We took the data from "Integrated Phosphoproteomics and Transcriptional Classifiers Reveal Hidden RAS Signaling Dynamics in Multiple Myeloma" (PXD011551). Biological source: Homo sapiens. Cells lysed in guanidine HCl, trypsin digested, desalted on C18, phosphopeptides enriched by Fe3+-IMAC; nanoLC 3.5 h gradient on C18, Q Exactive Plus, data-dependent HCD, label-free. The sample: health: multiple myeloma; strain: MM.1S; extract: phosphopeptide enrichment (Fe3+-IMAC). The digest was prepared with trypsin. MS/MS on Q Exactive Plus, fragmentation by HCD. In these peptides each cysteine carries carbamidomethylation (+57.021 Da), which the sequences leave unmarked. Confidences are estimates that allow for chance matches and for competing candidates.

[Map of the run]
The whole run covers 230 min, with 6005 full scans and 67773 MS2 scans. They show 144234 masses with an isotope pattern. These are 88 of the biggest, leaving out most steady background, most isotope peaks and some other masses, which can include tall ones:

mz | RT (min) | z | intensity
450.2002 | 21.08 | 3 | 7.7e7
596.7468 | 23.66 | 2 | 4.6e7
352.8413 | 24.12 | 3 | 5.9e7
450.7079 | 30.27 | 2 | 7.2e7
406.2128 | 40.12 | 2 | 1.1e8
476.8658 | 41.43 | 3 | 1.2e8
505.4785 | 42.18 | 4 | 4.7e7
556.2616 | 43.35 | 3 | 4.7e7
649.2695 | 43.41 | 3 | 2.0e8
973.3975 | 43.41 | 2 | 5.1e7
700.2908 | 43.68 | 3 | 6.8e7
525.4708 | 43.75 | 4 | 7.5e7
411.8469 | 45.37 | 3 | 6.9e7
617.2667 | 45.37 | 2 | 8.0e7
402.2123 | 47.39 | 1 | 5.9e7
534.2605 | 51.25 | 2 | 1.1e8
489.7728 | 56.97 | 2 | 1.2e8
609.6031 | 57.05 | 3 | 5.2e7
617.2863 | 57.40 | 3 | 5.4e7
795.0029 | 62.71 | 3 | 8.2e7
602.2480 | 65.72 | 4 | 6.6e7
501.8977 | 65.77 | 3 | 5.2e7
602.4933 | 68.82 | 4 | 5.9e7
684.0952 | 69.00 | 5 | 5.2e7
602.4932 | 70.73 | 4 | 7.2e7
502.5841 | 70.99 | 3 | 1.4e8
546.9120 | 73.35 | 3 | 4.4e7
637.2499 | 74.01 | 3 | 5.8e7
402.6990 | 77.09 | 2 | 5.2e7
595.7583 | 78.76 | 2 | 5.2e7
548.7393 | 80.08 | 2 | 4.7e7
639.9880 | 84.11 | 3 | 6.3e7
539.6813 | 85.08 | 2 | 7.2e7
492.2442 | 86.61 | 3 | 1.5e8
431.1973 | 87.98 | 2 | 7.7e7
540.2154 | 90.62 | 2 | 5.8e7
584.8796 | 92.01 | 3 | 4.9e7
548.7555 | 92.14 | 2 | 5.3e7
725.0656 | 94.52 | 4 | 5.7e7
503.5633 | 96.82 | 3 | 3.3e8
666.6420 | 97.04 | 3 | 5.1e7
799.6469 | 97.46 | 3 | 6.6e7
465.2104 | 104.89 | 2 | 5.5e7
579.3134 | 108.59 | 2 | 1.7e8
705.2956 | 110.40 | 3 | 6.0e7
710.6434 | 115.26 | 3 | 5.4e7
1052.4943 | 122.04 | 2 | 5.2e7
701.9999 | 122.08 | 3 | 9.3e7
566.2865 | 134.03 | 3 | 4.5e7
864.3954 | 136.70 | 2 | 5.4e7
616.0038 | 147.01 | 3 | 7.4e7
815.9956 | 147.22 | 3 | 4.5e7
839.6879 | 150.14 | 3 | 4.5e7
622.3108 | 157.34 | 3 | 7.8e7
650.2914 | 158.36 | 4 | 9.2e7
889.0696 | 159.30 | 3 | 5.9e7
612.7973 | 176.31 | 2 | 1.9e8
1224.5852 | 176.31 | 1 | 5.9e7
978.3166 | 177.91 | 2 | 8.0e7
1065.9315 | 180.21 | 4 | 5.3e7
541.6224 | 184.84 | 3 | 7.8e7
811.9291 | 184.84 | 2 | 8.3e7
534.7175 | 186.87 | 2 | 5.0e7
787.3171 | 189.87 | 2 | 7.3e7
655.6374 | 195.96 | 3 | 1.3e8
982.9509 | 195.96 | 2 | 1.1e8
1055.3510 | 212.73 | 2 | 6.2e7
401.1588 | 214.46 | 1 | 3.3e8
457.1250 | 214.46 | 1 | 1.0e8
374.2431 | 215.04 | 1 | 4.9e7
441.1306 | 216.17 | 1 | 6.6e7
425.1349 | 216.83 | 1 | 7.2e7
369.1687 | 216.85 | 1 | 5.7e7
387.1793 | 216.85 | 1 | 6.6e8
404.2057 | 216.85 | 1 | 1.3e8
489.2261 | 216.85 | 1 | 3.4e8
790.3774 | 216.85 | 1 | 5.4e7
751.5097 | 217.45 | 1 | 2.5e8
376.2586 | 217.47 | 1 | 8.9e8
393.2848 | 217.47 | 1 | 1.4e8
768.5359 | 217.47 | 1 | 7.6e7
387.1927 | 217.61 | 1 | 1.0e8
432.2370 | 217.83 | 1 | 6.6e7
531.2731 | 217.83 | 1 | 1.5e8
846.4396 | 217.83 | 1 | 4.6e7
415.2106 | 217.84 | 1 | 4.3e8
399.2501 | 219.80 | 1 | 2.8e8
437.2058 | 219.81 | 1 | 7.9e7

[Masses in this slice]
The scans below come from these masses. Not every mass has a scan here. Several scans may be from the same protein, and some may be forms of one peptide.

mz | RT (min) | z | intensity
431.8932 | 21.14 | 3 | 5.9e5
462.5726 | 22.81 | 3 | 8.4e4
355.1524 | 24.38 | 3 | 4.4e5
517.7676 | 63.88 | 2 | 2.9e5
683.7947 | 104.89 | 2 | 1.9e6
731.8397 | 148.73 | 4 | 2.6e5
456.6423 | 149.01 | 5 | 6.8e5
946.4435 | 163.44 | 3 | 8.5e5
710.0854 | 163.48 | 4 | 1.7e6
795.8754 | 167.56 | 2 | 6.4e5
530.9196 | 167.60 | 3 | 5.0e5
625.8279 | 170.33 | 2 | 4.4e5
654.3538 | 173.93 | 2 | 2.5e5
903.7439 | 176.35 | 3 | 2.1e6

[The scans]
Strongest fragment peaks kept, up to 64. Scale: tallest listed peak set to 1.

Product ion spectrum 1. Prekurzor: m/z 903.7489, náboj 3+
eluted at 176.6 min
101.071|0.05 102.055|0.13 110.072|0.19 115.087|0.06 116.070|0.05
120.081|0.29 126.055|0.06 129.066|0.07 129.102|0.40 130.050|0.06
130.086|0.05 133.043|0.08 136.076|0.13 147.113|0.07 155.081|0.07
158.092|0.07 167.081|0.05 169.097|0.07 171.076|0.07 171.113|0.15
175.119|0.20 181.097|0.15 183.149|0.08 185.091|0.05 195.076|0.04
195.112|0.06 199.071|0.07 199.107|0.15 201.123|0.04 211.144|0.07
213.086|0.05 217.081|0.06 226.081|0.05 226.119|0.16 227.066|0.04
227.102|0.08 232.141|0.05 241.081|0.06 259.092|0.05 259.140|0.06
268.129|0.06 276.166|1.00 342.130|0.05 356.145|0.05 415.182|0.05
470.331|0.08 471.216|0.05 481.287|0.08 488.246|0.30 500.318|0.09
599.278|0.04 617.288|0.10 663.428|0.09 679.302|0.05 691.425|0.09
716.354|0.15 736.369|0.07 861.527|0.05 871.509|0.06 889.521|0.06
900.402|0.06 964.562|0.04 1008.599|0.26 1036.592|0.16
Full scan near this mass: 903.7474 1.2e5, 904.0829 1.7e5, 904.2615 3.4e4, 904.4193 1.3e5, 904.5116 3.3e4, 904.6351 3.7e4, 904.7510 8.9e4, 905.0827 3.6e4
Labelled peaks:
175.119 → y(1) +R
276.166 → y(2) +T
488.246 → y(4) +PD
617.288 → y(5) +E
716.354 → y(6) +V
171.113 → b(2) +LG
481.287 → b(5) +PGR
691.425 → b(7) +PL
889.521 → b(9) +PT
1036.592 → b(10) +F
158.092 → y(1)-NH3
259.140 → y(2)-NH3
471.216 → y(4)-NH3
599.278 → y(5)-H2O
900.402 → y(8)-H3PO4
232.141 → b(5)-H2O 2+
871.509 → b(9)-H2O
663.428 → a(7)
861.527 → a(9)
1008.599 → a(10)
155.081 → internal-GP
181.097 → internal-PT-H2O
183.149 → internal-PL-CO
185.091 → internal-PD-CO
199.071 → internal-SE-H2O
199.107 → internal-PT
211.144 → internal-PL
213.086 → internal-PD
217.081 → internal-SE
227.102 → internal-EP
342.130 → internal-EPD
415.182 → internal-PTSE
102.055 → Imm-E
120.081 → Imm-F
133.043 → Imm-C(cam)
Rank 1: LGPGRPLPTFPTSECTS(ph)DVEPDTR [likely]; or LGPGRPLPTFPTS(ph)ECTSDVEPDTR [unlikely]; or LGPGRPLPTFPTSECT(ph)SDVEPDTR [unlikely]
These differ only in where the modification sits.
From: ATP-dependent RNA helicase DDX54 (DDX54, Q8TDD1)

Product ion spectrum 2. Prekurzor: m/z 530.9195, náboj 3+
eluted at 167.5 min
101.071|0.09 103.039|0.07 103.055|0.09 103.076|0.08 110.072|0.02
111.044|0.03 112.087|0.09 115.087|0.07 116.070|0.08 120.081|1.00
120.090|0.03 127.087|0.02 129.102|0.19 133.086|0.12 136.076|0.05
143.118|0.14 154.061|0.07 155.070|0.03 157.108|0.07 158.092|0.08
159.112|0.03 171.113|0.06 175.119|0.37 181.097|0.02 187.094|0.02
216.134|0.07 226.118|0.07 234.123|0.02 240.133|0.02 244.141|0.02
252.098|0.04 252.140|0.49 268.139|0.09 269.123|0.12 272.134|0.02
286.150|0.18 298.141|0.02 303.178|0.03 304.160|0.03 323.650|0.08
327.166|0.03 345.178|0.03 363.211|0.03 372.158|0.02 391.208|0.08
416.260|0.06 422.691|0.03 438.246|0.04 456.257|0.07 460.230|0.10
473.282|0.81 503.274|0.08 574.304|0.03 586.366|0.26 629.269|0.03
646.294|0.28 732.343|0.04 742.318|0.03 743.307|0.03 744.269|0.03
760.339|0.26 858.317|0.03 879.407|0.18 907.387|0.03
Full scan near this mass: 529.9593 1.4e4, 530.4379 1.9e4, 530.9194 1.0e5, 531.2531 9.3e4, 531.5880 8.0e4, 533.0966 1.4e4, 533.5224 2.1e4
Labelled peaks:
175.119 → y(1) +R
303.178 → y(2) +Q
416.260 → y(3) +I
473.282 → y(4) +G
586.366 → y(5) +I
244.141 → b(2) +RS
391.208 → b(3) +F
744.269 → b(6) +S(ph)AD
858.317 → b(7) +N
157.108 → y(1)-H2O
158.092 → y(1)-NH3
286.150 → y(2)-NH3
456.257 → y(4)-NH3
460.230 → b(4)-H3PO4
646.294 → b(6)-H3PO4
323.650 → b(6)-H3PO4 2+
760.339 → b(7)-H3PO4
363.211 → a(3)
143.118 → internal-IG-CO
171.113 → internal-IG
101.071 → Imm-Q
112.087 → Imm-R-NH3
120.081 → Imm-F
Rank 1: RSFS(ph)ADNFIGIQR [confident]
From: Cyclin-Y-like protein 1 (CCNYL1, Q8N7R7)

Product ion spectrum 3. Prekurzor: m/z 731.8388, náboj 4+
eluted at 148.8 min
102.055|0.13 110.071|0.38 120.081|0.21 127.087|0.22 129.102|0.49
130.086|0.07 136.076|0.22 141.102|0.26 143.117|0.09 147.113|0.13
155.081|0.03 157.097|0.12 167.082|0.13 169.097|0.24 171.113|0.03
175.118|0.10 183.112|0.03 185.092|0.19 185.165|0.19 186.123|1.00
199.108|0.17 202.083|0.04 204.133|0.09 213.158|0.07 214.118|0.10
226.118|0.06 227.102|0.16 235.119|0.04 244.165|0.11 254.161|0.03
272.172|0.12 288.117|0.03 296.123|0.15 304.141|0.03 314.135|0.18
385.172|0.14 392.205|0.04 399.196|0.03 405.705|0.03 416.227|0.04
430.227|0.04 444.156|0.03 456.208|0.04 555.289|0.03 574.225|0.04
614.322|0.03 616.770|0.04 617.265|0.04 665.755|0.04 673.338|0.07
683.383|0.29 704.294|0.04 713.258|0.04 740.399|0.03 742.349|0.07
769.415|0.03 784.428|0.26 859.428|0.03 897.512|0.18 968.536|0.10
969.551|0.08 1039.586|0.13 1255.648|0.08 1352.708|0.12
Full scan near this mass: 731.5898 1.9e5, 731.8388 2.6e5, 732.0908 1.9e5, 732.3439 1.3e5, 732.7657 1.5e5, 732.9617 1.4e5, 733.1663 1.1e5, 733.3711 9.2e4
Labelled peaks:
147.113 → y(1) +K
204.133 → y(2) +G
430.227 → y(4) +PE
683.383 → y(6) +PR
784.428 → y(7) +T
897.512 → y(8) +L
968.536 → y(9) +A
1039.586 → y(10) +A
1255.648 → y(12) +SE
1352.708 → y(13) +P
214.118 → b(2) +NV
129.102 → y(1)-H2O
130.086 → y(1)-NH3
186.123 → a(2)
288.117 → internal-SEA
296.123 → internal-PES-H2O
314.135 → internal-PES
385.172 → internal-PSEA
444.156 → internal-PCEG
456.208 → internal-PSEAA
102.055 → Imm-E
110.071 → Imm-H
Rank 1: NVPESSPHS(ph)PCEGLPSEAALTPRPEGK isolated at M+1 [possible]; or NVPESS(ph)PHSPCEGLPSEAALTPRPEGK isolated at M+1 [unlikely]; or NVPES(ph)SPHSPCEGLPSEAALTPRPEGK isolated at M+1 [unlikely]
These differ only in where the modification sits.
From: Zinc finger SWIM domain-containing protein 8 (ZSWIM8, A7E2V4)

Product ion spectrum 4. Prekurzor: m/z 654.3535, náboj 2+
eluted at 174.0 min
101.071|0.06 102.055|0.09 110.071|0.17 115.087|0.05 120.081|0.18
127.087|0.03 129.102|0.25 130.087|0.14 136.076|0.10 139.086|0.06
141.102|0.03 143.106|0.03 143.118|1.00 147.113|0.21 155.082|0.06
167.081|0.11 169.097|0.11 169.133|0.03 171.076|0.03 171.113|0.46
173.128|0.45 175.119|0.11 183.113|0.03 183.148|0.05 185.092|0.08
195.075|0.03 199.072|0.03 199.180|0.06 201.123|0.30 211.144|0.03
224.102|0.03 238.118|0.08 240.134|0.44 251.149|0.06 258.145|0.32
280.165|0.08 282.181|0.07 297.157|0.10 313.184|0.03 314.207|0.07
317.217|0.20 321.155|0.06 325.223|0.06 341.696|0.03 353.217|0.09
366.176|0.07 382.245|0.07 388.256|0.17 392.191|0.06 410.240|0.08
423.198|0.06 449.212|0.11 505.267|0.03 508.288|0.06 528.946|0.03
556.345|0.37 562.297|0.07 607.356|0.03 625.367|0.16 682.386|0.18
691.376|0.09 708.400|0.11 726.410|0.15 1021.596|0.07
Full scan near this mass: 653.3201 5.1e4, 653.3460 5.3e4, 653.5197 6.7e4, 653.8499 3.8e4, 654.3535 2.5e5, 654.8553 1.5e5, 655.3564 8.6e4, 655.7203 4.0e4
Labelled peaks:
147.113 → y(1) +K
317.217 → y(3) +GI
388.256 → y(4) +A
556.345 → y(6) +PA
171.113 → b(2) +AV
258.145 → b(3) +S
129.102 → y(1)-H2O
130.087 → y(1)-NH3
625.367 → y(7)-H3PO4
313.184 → y(7)-H3PO4 2+
726.410 → y(8)-H3PO4
240.134 → b(3)-H2O
353.217 → b(4)-H2O
143.118 → a(2)
141.102 → internal-PA-CO
169.097 → internal-PA
173.128 → internal-SL-CO
183.113 → internal-SL-H2O
201.123 → internal-SL
297.157 → internal-PAAG
314.207 → internal-SLL
410.240 → internal-PAAGI
Rank 1: AVSLLTS(ph)PAAGIK [probable]
From: Nuclear protein MDM1 (MDM1, Q8TC05)

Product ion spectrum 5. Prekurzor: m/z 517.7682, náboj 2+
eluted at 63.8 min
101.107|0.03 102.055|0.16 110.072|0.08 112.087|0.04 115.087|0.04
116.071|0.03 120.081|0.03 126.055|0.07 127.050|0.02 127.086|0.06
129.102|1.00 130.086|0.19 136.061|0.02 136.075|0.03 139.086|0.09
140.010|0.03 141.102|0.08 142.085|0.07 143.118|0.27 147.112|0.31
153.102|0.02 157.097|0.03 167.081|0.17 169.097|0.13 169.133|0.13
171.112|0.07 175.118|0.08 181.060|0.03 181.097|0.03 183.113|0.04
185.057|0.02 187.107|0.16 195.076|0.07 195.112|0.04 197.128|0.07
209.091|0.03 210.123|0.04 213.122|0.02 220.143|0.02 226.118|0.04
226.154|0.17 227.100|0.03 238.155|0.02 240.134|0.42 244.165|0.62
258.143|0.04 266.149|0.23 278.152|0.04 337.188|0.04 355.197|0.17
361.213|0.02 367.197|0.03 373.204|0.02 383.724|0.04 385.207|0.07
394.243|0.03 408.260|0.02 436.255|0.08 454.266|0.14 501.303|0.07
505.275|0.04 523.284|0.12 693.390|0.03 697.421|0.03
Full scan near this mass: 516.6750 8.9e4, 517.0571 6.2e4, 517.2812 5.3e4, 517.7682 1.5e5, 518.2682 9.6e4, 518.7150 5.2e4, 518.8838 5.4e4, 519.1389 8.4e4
Labelled peaks:
147.112 → y(1) +K
244.165 → y(2) +P
373.204 → y(3) +E
501.303 → y(4) +K
697.421 → y(6) +PV
171.112 → b(2) +GL
129.102 → y(1)-H2O
130.086 → y(1)-NH3
226.154 → y(2)-H2O
355.197 → y(3)-H2O
383.724 → y(7)-H3PO4 2+
153.102 → b(2)-H2O
240.134 → b(3)-H3PO4
337.188 → b(4)-H3PO4
436.255 → b(5)-H3PO4
693.390 → b(7)-H3PO4
143.118 → a(2)
454.266 → internal-PVKE
101.107 → Imm-K
102.055 → Imm-E
Rank 1: GLS(ph)PVKEPK [confident]
From: Nuclear protein MDM1 (MDM1, Q8TC05)

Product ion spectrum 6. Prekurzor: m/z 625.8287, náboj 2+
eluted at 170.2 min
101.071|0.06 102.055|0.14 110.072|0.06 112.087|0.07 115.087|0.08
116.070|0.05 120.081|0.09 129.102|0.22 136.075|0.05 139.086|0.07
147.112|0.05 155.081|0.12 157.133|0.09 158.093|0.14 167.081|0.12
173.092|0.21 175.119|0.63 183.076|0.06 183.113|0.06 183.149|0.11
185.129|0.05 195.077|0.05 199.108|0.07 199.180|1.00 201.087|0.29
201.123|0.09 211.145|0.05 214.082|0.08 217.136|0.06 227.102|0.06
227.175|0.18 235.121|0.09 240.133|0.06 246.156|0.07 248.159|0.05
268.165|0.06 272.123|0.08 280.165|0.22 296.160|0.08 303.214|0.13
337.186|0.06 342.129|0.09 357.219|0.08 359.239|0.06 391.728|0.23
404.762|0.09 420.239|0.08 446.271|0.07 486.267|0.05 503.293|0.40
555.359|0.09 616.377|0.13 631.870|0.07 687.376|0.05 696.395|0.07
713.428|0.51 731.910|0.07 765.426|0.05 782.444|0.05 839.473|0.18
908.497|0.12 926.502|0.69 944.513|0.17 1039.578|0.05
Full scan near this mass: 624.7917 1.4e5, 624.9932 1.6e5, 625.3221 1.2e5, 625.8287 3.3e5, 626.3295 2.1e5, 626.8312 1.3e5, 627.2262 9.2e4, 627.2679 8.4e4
Labelled peaks:
175.119 → y(1) +R
246.156 → y(2) +A
359.239 → y(3) +L
446.271 → y(4) +S
503.293 → y(5) +G
616.377 → y(6) +L
713.428 → y(7) +P
357.219 → y(7) 2+
227.175 → b(2) +II
158.093 → y(1)-NH3
486.267 → y(5)-NH3
782.444 → y(8)-H3PO4
391.728 → y(8)-H3PO4 2+
839.473 → y(9)-H3PO4
420.239 → y(9)-H3PO4 2+
926.502 → y(10)-H3PO4
1039.578 → y(11)-H3PO4
199.180 → a(2)
157.133 → internal-LA-CO
183.113 → internal-IS-H2O
183.149 → internal-PL-CO
185.129 → internal-LA
201.123 → internal-IS
211.145 → internal-PL
268.165 → internal-PLG
112.087 → Imm-R-NH3
Rank 1: IISGS(ph)PLGSLAR [confident]
From: Caspase recruitment domain-containing protein 11 (CARD11, Q9BXL7)

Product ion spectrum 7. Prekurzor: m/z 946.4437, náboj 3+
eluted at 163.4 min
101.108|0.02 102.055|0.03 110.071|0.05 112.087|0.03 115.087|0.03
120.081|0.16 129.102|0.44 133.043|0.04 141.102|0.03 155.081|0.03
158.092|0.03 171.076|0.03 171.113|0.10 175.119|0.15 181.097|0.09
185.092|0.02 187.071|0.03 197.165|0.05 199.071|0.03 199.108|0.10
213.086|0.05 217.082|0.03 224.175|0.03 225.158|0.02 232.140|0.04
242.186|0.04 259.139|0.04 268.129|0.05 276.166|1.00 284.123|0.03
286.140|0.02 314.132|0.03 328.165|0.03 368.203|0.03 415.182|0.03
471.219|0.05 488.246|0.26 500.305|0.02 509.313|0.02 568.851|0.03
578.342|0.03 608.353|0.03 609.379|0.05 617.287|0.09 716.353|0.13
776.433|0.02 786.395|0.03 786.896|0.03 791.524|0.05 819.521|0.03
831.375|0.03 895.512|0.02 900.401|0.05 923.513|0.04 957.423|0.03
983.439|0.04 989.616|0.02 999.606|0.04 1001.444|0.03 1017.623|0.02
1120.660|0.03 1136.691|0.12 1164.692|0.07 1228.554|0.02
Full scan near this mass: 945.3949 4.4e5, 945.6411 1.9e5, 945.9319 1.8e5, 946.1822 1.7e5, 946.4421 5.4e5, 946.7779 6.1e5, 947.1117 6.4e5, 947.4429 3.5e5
Labelled peaks:
175.119 → y(1) +R
276.166 → y(2) +T
488.246 → y(4) +PD
617.287 → y(5) +E
716.353 → y(6) +V
831.375 → y(7) +D
242.186 → b(2) +KL
609.379 → b(6)
819.521 → b(8) +PL
1017.623 → b(10) +PT
509.313 → b(10) 2+
1164.692 → b(11) +F
158.092 → y(1)-NH3
259.139 → y(2)-NH3
471.219 → y(4)-NH3
900.401 → y(8)-H3PO4
1001.444 → y(9)-H3PO4
224.175 → b(2)-H2O
225.158 → b(2)-NH3
141.102 → b(3)-H2O 2+
999.606 → b(10)-H2O
500.305 → b(10)-H2O 2+
101.108 → a(1)
791.524 → a(8)
1136.691 → a(11)
155.081 → internal-GP
171.113 → internal-LG
181.097 → internal-PT-H2O
185.092 → internal-PD-CO
199.071 → internal-SE-H2O
199.108 → internal-PT
213.086 → internal-PD
217.082 → internal-SE
268.129 → internal-PTS-H2O
286.140 → internal-PTS
314.132 → internal-PDT
368.203 → internal-GPGR
415.182 → internal-PTSE
102.055 → Imm-E
112.087 → Imm-R-NH3
120.081 → Imm-F
133.043 → Imm-C(cam)
Rank 1: KLGPGRPLPTFPTSECTS(ph)DVEPDTR [probable]; or KLGPGRPLPTFPTSECT(ph)SDVEPDTR [unlikely]
These differ only in where the modification sits.
From: ATP-dependent RNA helicase DDX54 (DDX54, Q8TDD1)

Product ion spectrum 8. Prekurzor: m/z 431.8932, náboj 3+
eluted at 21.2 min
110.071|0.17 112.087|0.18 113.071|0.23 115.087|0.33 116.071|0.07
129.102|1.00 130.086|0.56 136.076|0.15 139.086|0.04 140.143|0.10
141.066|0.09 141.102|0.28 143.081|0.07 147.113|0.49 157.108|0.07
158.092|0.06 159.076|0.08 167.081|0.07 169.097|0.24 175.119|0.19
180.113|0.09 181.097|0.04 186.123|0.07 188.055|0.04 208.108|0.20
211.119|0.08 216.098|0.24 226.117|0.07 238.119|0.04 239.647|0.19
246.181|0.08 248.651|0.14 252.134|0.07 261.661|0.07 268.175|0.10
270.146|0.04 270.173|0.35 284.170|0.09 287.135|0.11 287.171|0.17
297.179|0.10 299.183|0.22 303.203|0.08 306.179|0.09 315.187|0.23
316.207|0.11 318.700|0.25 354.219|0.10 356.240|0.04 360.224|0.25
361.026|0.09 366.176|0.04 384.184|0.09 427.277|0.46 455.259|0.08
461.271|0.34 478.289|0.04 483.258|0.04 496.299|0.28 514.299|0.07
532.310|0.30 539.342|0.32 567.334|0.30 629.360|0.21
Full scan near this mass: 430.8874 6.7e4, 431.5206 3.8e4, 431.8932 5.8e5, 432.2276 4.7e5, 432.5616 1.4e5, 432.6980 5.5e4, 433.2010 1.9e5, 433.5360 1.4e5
Labelled peaks:
147.113 → y(1) +K
246.181 → y(2) +V
303.203 → y(3) +G
360.224 → y(4) +G
461.271 → y(5) +T
532.310 → y(6) +A
629.360 → y(7) +P
315.187 → y(7) 2+
143.081 → b(2) +AA
299.183 → b(3) +R
427.277 → b(4) +K
129.102 → y(1)-H2O
130.086 → y(1)-NH3
514.299 → y(6)-H2O
306.179 → y(7)-H2O 2+
496.299 → b(5)-H3PO4
248.651 → b(5)-H3PO4 2+
567.334 → b(6)-H3PO4
284.170 → b(6)-H3PO4 2+
115.087 → a(2)
141.066 → internal-TG-H2O
141.102 → internal-AP-CO
159.076 → internal-TG
169.097 → internal-AP
216.098 → internal-TGG
252.134 → internal-PAT-H2O
270.146 → internal-PAT
287.135 → internal-ATGG
356.240 → internal-ARK
483.258 → internal-PATGGV
112.087 → Imm-R-NH3
Rank 1: AARKS(ph)APATGGVK [confident]
From: Histone H3.1 (H3C1, P68431) (or a close relative)

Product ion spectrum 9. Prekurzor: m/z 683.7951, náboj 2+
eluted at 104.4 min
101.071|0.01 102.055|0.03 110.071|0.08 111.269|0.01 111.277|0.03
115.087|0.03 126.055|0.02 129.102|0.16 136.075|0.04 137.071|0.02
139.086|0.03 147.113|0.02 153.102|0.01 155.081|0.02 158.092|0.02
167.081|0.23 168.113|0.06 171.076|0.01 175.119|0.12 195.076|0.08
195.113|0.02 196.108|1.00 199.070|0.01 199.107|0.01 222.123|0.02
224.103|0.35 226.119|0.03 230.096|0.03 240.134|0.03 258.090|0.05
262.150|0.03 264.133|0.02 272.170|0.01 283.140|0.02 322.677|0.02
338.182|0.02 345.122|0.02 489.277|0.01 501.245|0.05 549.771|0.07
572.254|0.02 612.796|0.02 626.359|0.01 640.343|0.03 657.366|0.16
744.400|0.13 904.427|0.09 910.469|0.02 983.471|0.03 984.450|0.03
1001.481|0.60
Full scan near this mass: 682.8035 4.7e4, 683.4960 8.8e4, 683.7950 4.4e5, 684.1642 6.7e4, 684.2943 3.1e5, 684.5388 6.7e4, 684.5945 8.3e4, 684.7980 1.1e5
Labelled peaks:
175.119 → y(1) +R
262.150 → y(2) +S
489.277 → y(4) +NL
657.366 → y(6) +PA
744.400 → y(7) +S
904.427 → y(8) +C
1001.481 → y(9) +P
501.245 → y(9) 2+
549.771 → y(10) 2+ +P
158.092 → y(1)-NH3
640.343 → y(6)-NH3
983.471 → y(9)-H2O
984.450 → y(9)-NH3
171.076 → b(2)-H3PO4
283.140 → internal-PAN
345.122 → internal-PCS
Rank 1: TS(ph)PPCSPANLSR [probable]
From: Choline-phosphate cytidylyltransferase A (PCYT1A, P49585)

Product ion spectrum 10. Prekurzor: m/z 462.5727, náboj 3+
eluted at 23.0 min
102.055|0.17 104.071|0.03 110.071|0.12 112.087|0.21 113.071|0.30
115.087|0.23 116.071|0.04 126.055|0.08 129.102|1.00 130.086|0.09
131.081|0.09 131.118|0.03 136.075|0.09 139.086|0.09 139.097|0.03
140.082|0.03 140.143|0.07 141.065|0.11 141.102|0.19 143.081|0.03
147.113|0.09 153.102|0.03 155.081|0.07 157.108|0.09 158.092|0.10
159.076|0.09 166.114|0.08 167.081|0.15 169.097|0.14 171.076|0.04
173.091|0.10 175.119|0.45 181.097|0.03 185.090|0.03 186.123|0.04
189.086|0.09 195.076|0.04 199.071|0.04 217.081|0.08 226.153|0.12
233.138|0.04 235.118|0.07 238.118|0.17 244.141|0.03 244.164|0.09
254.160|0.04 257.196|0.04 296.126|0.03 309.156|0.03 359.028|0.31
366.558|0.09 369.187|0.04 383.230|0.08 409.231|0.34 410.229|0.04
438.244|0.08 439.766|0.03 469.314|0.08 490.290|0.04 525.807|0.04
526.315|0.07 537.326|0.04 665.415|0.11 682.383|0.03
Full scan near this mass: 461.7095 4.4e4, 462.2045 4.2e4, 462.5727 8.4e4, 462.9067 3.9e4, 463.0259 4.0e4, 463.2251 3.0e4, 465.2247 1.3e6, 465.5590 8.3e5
Labelled peaks:
175.119 → y(1) +R
409.231 → y(3) +PH
537.326 → y(4) +K
665.415 → y(5) +K
439.766 → y(8) 2+ +GGV
490.290 → y(9) 2+ +T
525.807 → y(10) 2+ +A
157.108 → y(1)-H2O
158.092 → y(1)-NH3
141.065 → b(2)-H3PO4
238.118 → b(3)-H3PO4
309.156 → b(4)-H3PO4
110.071 → Imm-H
112.087 → Imm-R-NH3
Rank 1: S(ph)APATGGVKKPHR [confident]
From: Histone H3.1 (H3C1, P68431) (or a close relative)

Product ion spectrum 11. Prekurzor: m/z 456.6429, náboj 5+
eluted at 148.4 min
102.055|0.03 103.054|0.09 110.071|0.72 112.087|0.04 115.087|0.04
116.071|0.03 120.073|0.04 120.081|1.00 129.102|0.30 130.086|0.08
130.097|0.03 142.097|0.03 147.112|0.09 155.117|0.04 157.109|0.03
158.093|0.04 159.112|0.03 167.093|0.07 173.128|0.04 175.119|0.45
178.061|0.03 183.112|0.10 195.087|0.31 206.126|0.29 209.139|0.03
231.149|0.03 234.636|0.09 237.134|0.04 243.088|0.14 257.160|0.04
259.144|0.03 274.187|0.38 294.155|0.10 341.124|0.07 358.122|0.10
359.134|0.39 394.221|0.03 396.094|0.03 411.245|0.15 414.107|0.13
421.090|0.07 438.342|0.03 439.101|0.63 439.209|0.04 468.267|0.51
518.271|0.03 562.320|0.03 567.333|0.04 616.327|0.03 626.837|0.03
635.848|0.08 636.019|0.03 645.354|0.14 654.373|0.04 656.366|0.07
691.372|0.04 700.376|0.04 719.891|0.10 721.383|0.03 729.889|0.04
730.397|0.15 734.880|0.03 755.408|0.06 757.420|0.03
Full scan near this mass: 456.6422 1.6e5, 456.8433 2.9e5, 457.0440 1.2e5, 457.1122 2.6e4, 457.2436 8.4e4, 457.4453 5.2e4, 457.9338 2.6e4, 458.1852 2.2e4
Labelled peaks:
175.119 → y(1) +R
274.187 → y(2) +V
411.245 → y(3) +H
206.126 → y(3) 2+
468.267 → y(4) +G
234.636 → y(4) 2+
567.333 → y(5) +V
654.373 → y(6) +S
755.408 → y(7) +T
719.891 → y(13) 2+
157.109 → y(1)-H2O
158.093 → y(1)-NH3
257.160 → y(2)-NH3
394.221 → y(3)-NH3
259.144 → b(2)-NH3
167.093 → internal-GH-CO
195.087 → internal-GH
209.139 → internal-HV-CO
237.134 → internal-HV
294.155 → internal-VGH
102.055 → Imm-E
110.071 → Imm-H
112.087 → Imm-R-NH3
120.081 → Imm-F
Rank 1: KFS(ph)LERPFRPSVTSVGHVR [likely]; or KFSLERPFRPS(ph)VTSVGHVR [unlikely]
These differ only in where the modification sits.
From: Caspase recruitment domain-containing protein 11 (CARD11, Q9BXL7)

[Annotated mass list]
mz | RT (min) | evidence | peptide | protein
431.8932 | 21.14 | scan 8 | AARKS(ph)APATGGVK | H3C1 (or a close relative)
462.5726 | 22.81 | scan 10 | S(ph)APATGGVKKPHR | H3C1 (or a close relative)
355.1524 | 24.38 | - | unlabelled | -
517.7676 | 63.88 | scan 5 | GLS(ph)PVKEPK | MDM1
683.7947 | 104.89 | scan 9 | TS(ph)PPCSPANLSR | PCYT1A
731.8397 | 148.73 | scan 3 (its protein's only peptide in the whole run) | NVPESSPHS(ph)PCEGLPSEAALTPRPEGK isolated at M+1 (site uncertain) | ZSWIM8 (rests on one peptide)
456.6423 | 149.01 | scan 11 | KFS(ph)LERPFRPSVTSVGHVR (site uncertain) | CARD11
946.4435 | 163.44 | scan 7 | KLGPGRPLPTFPTSECTS(ph)DVEPDTR (site uncertain) | DDX54
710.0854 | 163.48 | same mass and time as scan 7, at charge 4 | KLGPGRPLPTFPTSECTS(ph)DVEPDTR (site uncertain) | DDX54
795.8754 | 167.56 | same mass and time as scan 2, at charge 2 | RSFS(ph)ADNFIGIQR | CCNYL1
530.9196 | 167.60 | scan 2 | RSFS(ph)ADNFIGIQR | CCNYL1
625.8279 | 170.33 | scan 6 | IISGS(ph)PLGSLAR | CARD11
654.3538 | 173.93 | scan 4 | AVSLLTS(ph)PAAGIK | MDM1
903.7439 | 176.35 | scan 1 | LGPGRPLPTFPTSECTS(ph)DVEPDTR (site uncertain) | DDX54

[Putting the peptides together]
- Scans 1 and 7: 2 peptides of ATP-dependent RNA helicase DDX54 (DDX54, Q8TDD1). These scans cover residues 58-82 of its 881 residues.
- Scans 4 and 5: 2 peptides of Nuclear protein MDM1 (MDM1, Q8TC05). These scans cover residues 240-248 and 578-590 of its 714 residues.
- Scans 6 and 11: 2 peptides of Caspase recruitment domain-containing protein 11 (CARD11, Q9BXL7). These scans cover residues 642-660 and 921-932 of its 1154 residues.
- Scans 8 and 10: 2 peptides of Histone H3.1 (H3C1, P68431). These scans cover residues 25-41 of its 136 residues. Each could also come from a close relative.